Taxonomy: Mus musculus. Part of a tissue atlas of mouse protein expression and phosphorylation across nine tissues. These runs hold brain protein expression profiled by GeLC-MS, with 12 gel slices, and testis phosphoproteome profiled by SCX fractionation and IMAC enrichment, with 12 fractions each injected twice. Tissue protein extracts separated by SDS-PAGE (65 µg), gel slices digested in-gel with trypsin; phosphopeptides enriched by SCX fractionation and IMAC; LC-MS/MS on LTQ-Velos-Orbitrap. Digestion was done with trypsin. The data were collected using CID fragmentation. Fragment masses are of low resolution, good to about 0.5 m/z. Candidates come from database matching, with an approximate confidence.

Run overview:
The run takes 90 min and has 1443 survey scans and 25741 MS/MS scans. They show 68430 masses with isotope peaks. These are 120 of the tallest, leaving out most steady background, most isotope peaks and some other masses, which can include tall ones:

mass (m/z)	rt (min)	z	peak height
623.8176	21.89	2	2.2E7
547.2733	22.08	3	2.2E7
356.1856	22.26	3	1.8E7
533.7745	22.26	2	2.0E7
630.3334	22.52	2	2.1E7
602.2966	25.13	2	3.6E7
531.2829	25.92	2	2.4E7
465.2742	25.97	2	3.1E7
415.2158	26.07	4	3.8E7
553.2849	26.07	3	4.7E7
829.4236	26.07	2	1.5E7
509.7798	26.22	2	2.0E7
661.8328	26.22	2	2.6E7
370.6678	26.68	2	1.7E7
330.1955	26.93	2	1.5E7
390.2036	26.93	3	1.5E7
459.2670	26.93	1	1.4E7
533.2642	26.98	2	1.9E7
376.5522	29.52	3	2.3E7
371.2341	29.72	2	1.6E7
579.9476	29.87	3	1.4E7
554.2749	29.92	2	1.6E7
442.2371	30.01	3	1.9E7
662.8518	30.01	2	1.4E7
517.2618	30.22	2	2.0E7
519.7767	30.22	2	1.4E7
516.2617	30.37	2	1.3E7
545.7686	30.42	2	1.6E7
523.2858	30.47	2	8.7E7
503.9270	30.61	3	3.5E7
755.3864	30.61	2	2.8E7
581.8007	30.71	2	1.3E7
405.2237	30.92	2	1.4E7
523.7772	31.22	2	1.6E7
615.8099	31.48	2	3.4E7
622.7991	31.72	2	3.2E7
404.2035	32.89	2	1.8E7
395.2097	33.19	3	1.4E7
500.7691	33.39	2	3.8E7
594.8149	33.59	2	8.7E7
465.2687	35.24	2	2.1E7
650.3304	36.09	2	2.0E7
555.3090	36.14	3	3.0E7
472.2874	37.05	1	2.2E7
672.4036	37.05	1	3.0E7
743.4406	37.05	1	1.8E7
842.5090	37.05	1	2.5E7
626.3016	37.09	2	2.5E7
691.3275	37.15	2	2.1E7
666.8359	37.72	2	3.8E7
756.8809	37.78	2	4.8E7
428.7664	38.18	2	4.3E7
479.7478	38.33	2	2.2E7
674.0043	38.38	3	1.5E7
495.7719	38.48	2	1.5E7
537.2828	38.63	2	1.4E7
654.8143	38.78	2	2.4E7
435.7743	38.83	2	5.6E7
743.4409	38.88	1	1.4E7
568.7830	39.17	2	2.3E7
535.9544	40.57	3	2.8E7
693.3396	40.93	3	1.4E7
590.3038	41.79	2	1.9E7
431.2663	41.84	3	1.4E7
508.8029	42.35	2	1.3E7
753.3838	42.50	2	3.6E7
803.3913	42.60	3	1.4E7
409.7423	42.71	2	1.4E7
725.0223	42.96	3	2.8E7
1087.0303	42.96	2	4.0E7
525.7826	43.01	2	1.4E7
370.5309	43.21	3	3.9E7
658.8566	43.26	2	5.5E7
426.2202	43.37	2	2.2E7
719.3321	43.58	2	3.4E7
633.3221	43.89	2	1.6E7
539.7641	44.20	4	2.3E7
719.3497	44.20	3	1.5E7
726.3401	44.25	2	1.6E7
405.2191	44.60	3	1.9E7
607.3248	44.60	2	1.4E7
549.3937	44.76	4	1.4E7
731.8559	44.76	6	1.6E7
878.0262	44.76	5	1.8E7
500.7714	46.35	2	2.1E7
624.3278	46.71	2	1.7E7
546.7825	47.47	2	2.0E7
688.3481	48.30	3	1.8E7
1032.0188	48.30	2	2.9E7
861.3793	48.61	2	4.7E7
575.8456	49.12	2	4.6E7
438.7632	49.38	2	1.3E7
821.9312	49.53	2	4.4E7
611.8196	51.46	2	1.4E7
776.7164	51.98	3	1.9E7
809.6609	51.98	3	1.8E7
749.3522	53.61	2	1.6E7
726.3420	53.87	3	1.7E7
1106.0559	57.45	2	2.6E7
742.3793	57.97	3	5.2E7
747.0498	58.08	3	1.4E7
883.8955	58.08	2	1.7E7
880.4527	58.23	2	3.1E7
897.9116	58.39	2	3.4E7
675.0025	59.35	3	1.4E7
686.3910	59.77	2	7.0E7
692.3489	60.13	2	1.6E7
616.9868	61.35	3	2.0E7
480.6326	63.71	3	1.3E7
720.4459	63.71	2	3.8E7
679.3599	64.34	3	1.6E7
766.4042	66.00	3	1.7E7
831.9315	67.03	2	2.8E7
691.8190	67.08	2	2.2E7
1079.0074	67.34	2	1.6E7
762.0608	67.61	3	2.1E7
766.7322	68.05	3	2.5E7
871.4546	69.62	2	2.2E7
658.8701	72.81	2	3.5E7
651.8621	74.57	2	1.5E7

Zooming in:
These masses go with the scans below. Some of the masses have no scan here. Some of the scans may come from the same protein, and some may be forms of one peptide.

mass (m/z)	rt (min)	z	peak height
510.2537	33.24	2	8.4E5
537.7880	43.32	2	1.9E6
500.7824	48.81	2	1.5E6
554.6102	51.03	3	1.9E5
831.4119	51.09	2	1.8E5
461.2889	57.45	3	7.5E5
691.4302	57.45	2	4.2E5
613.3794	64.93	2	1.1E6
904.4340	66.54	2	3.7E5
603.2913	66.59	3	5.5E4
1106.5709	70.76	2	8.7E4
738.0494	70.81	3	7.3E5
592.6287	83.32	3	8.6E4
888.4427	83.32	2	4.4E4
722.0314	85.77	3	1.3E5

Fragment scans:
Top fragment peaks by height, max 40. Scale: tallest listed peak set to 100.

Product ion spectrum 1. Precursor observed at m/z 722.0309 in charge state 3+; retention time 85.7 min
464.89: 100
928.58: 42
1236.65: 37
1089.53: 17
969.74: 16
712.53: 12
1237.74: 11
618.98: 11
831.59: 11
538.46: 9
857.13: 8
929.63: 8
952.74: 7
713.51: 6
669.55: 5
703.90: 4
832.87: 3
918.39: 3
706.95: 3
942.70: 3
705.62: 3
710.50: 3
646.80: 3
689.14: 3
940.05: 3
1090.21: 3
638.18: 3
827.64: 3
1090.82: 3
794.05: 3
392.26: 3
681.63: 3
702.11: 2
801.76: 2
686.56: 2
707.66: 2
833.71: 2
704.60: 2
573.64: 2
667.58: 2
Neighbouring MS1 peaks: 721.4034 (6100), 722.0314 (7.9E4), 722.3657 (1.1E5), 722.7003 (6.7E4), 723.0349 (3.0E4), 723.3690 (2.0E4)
Interpreted peaks: y3 392.26 | y7 831.59 | y8 928.58 | y8²⁺ 464.89 | y9²⁺ 538.46 | y11²⁺ 669.55 | y14²⁺ 857.13 | y16²⁺ 969.74 | b6 712.53 | b7 827.64 | b8 942.70 | b9 1089.53 | b10 1236.65 | b10²⁺ 618.98 | b11²⁺ 667.58 | b16²⁺ 952.74 | b12-H2O²⁺ 706.95 | b6+i 713.51 | y8+i 929.63 | b10+i 1237.74
Peptide: ILPQFLDDFFPPQDVMNK (99%)
From: Huntingtin (Htt, P42859)

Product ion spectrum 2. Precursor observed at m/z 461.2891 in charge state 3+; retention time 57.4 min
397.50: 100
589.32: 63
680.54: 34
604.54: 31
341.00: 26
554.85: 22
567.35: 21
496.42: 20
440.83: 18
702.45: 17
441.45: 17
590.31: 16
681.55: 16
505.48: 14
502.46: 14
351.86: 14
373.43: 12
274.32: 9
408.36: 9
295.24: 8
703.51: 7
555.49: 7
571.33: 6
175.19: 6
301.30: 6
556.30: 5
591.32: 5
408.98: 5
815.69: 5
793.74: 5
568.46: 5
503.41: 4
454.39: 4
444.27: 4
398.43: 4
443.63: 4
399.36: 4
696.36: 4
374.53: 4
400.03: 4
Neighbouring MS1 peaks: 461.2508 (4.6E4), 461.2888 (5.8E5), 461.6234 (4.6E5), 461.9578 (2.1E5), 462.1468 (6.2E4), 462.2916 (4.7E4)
Interpreted peaks: y1 175.19 | y2 274.32 | y3 373.43 | y4 502.46 | y5 589.32 | y5²⁺ 295.24 | y6 702.45 | y6²⁺ 351.86 | y7 815.69 | y7²⁺ 408.36 | b4 454.39 | b5 567.35 | b6 680.54 | b6²⁺ 341.00 | b7 793.74 | b7²⁺ 397.50 | b8²⁺ 440.83 | b10²⁺ 554.85 | b11²⁺ 604.54 | y5-H2O 571.33 | b9-H2O²⁺ 496.42 | b9²⁺ or y9-H2O²⁺ 505.48 | y3+i 374.53 | y4+i 503.41 | b5+i 568.46 | y5+i 590.31 | b6+i 681.55 | y6+i 703.51
Peptide: RTPVILISEVVR (99%)
From: Huntingtin (Htt, P42859)

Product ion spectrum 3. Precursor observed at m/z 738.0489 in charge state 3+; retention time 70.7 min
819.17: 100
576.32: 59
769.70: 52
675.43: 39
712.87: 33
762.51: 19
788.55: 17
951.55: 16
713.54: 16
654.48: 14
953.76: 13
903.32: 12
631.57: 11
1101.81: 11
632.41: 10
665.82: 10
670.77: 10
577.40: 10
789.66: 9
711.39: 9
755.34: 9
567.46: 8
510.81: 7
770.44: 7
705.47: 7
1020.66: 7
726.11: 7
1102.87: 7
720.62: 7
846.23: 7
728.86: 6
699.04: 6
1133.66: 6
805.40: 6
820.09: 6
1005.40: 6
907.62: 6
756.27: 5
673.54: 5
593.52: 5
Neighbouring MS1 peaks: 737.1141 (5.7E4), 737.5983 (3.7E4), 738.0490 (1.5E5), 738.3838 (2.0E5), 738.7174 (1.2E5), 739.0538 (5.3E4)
Interpreted peaks: y5 576.32 | y6 675.43 | y7 788.55 | y8 951.55 | b8 907.62 | b9 1020.66 | b9²⁺ 510.81 | b10 1133.66 | b10²⁺ 567.46 | b11²⁺ 631.57 | b12²⁺ 712.87 | b13²⁺ 769.70 | b14²⁺ 819.17 | b16²⁺ 903.32 | b17²⁺ 953.76 | y7-H2O 770.44 | y5+i 577.40 | y7+i 789.66
Peptide: VHPSEDEILIQYLVPATC[+57.0215]K (99%)
From: Huntingtin (Htt, P42859)

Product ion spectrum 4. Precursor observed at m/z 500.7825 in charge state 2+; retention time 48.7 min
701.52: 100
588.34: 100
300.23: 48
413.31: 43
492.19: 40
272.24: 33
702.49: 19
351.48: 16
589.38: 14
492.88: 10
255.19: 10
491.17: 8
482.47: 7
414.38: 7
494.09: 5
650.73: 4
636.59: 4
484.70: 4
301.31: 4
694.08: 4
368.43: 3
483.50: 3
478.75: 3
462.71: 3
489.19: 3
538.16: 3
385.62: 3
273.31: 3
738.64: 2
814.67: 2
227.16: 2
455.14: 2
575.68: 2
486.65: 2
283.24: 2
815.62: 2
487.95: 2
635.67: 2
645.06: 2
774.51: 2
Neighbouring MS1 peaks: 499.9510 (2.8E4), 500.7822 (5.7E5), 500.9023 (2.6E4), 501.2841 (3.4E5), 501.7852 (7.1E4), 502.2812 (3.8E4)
Interpreted peaks: y6 588.34 | y7 701.52 | y7²⁺ 351.48 | y8 814.67 | b2 300.23 | b3 413.31 | a2 272.24 | parent-H2O²⁺ 492.19 | b3+i 414.38 | y6+i 589.38 | y7+i 702.49
Peptide: WILPSSAAR (99%)
From: Huntingtin (Htt, P42859)

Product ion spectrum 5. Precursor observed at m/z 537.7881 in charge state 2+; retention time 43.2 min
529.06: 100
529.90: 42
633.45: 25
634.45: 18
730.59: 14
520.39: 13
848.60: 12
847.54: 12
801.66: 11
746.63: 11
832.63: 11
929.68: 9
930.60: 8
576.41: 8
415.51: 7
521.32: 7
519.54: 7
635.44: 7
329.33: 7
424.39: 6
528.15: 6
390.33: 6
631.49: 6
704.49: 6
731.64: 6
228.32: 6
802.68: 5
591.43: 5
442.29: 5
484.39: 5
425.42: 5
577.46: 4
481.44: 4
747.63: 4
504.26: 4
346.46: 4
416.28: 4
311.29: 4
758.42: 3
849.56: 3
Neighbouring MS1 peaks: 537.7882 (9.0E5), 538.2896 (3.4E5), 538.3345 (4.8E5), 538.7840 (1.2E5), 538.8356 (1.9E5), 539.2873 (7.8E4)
Interpreted peaks: y3 390.33 | y4 576.41 | y5 633.45 | y6 746.63 | y7 847.54 | b2 228.32 | b3 329.33 | b4 442.29 | b3-H2O 311.29 | parent-H2O²⁺ 529.06 | y6+i 747.63
Peptide: INTLGWTNR (99%)
From: Huntingtin (Htt, P42859)

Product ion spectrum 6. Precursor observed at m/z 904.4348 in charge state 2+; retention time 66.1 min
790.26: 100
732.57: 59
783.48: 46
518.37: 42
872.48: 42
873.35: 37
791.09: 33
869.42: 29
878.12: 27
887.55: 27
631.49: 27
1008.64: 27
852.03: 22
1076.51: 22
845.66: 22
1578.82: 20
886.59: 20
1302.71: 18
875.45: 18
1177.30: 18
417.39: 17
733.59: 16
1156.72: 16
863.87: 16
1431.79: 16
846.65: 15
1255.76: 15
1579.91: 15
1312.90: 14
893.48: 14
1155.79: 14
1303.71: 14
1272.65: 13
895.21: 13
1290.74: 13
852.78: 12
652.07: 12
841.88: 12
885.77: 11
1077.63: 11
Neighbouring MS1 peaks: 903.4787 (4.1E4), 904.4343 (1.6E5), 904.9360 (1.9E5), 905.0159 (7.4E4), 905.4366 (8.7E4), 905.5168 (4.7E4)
Interpreted peaks: y3 417.39 | y4 518.37 | y5 631.49 | y6 732.57 | y7 845.66 | y8 1008.64 | y9 1155.79 | y10 1302.71 | y10²⁺ 652.07 | y11 1431.79 | y12 1578.82 | y12²⁺ 790.26 | b8 1076.51 | b10 1290.74 | b6-NH3 783.48 | b10-H2O 1272.65 | y6+i 733.59 | b8+i 1077.63 | y10+i 1303.71 | y12+i 1579.91
Peptide: TQFEM[+15.9949]M[+15.9949]YLTLTELR (99%)
From: Huntingtin (Htt, P42859)

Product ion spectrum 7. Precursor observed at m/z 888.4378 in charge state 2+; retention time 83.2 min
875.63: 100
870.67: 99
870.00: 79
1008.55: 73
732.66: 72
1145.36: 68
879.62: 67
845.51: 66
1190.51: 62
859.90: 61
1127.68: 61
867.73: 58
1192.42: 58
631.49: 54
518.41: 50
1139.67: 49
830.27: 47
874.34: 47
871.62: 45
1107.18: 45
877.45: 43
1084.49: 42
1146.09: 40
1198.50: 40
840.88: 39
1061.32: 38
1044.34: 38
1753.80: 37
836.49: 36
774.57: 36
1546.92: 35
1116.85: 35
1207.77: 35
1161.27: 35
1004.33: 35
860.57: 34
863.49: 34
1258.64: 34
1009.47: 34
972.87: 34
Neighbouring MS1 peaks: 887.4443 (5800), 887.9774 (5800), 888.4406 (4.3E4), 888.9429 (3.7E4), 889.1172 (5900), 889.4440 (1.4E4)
Relative to scan 6, this peptide measures about 31.99 Da lighter. The peaks in common include that scan's y4, y5, y6, y7 and y8. Shifted by that mass: scan 6's b8 to 1044.34, b10 to 1258.64, y12 to 1546.92.
Interpreted peaks: y4 518.41 | y5 631.49 | y6 732.66 | y7 845.51 | y8 1008.55 | y9 1139.67 | y12 1546.92 | b8 1044.34 | b9 1145.36 | b10 1258.64 | parent-H2O²⁺ 879.62 | y8+i 1009.47
Peptide: TQFEMMYLTLTELR (99%)
From: Huntingtin (Htt, P42859)

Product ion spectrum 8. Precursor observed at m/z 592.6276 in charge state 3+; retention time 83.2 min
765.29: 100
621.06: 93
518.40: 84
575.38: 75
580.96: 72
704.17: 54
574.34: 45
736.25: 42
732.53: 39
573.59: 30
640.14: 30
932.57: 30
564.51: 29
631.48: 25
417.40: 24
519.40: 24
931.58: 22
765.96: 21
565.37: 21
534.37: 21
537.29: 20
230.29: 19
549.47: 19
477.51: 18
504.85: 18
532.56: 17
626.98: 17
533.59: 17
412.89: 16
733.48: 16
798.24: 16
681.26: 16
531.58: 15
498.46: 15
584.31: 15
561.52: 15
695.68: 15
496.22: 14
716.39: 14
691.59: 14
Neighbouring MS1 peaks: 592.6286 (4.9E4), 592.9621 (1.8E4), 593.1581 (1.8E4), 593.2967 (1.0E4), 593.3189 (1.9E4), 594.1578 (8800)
The same neutral mass as scan 7, in a different charge state and at about the same time. Shared peaks include that scan's y4, y5 and y6.
Interpreted peaks: y3 417.40 | y4 518.40 | y5 631.48 | y6 732.53 | y8²⁺ 504.85 | b2 230.29 | b7 931.58 | b9²⁺ 573.59 | y9-H2O²⁺ 561.52 | y10-H2O²⁺ 626.98 | y11-H2O²⁺ 691.59 | b9-H2O²⁺ 564.51 | b10-H2O²⁺ 621.06 | y4+i 519.40 | y6+i 733.48
Peptide: TQFEMMYLTLTELR (99%)
From: Huntingtin (Htt, P42859)

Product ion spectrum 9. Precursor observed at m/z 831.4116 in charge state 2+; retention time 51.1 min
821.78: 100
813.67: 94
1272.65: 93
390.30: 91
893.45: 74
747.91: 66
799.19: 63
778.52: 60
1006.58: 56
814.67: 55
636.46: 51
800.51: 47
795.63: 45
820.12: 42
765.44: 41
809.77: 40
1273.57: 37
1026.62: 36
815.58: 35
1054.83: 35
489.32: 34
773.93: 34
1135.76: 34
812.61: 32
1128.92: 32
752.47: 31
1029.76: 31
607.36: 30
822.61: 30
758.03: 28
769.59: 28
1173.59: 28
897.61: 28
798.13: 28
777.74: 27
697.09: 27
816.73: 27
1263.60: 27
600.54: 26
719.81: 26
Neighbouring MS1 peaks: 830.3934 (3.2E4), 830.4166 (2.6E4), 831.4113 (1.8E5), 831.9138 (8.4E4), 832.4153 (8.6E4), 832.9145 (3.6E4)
Interpreted peaks: y3 390.30 | y4 489.32 | y5 636.46 | y6 765.44 | y7 893.45 | y8 1006.58 | y9 1135.76 | y10 1263.60 | y11²⁺ 697.09 | b7 769.59 | b8 897.61 | b9 1026.62 | b10 1173.59 | b11 1272.65 | b11+i 1273.57
Peptide: GIVEQEIQEM[+15.9949]VSQR (99%)
From: Huntingtin (Htt, P42859)

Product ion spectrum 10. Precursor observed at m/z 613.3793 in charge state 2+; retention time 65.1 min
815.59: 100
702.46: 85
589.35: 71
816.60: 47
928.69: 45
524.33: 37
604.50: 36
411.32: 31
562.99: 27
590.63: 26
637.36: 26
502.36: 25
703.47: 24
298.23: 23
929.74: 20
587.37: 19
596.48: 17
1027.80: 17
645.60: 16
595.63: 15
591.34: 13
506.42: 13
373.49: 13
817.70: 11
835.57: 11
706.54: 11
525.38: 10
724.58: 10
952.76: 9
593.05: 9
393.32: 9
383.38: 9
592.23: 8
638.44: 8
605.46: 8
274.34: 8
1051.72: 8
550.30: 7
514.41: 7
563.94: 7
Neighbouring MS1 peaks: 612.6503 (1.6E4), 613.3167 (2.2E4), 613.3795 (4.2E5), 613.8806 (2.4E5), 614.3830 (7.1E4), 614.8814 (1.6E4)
Relative to scan 2, this peptide measures about 156.10 Da lighter. Shared peaks include that scan's y2, y4, y5, y6 and y7. Moved by the same mass: scan 2's b4 to 298.23 (b3 here), b5 to 411.32 (b4 here), b6 to 524.33 (b5 here), b7 to 637.36 (b6 here).
Interpreted peaks: y2 274.34 | y4 502.36 | y5 589.35 | y6 702.46 | y7 815.59 | y8 928.69 | y9 1027.80 | y9²⁺ 514.41 | y10²⁺ 562.99 | b3 298.23 | b4 411.32 | b5 524.33 | b6 637.36 | b7 724.58 | b9 952.76 | b10 1051.72 | b4-H2O 393.32 | b5-H2O 506.42 | b7-H2O 706.54 | b8-H2O 835.57 | a4 383.38 | parent-H2O²⁺ 604.50 | b5+i 525.38 | b6+i 638.44 | y6+i 703.47 | y7+i 816.60 | y8+i 929.74
Peptide: TPVILISEVVR (99%)
From: Huntingtin (Htt, P42859)

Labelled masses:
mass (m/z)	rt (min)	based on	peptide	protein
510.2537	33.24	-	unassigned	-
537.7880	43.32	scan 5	INTLGWTNR	Htt
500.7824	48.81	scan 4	WILPSSAAR	Htt
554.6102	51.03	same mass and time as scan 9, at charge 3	GIVEQEIQEM[+15.9949]VSQR	Htt
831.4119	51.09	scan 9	GIVEQEIQEM[+15.9949]VSQR	Htt
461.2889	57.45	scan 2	RTPVILISEVVR	Htt
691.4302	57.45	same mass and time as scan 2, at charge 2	RTPVILISEVVR	Htt
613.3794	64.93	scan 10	TPVILISEVVR	Htt
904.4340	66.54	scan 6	TQFEM[+15.9949]M[+15.9949]YLTLTELR	Htt
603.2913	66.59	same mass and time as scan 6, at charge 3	TQFEM[+15.9949]M[+15.9949]YLTLTELR	Htt
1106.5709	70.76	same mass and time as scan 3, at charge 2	VHPSEDEILIQYLVPATC[+57.0215]K	Htt
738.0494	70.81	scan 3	VHPSEDEILIQYLVPATC[+57.0215]K	Htt
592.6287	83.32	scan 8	TQFEMMYLTLTELR	Htt
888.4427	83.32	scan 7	TQFEMMYLTLTELR	Htt
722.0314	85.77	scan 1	ILPQFLDDFFPPQDVMNK	Htt

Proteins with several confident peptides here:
- Scans 1, 2, 3, 4, 5, 6, 7, 8, 9 and 10: 8 peptides of Huntingtin (Htt, P42859). These scans cover residues 2430-2438, 2529-2542, 2659-2679, 2692-2705, 2707-2725 and 2956-2973 of its 3119 residues.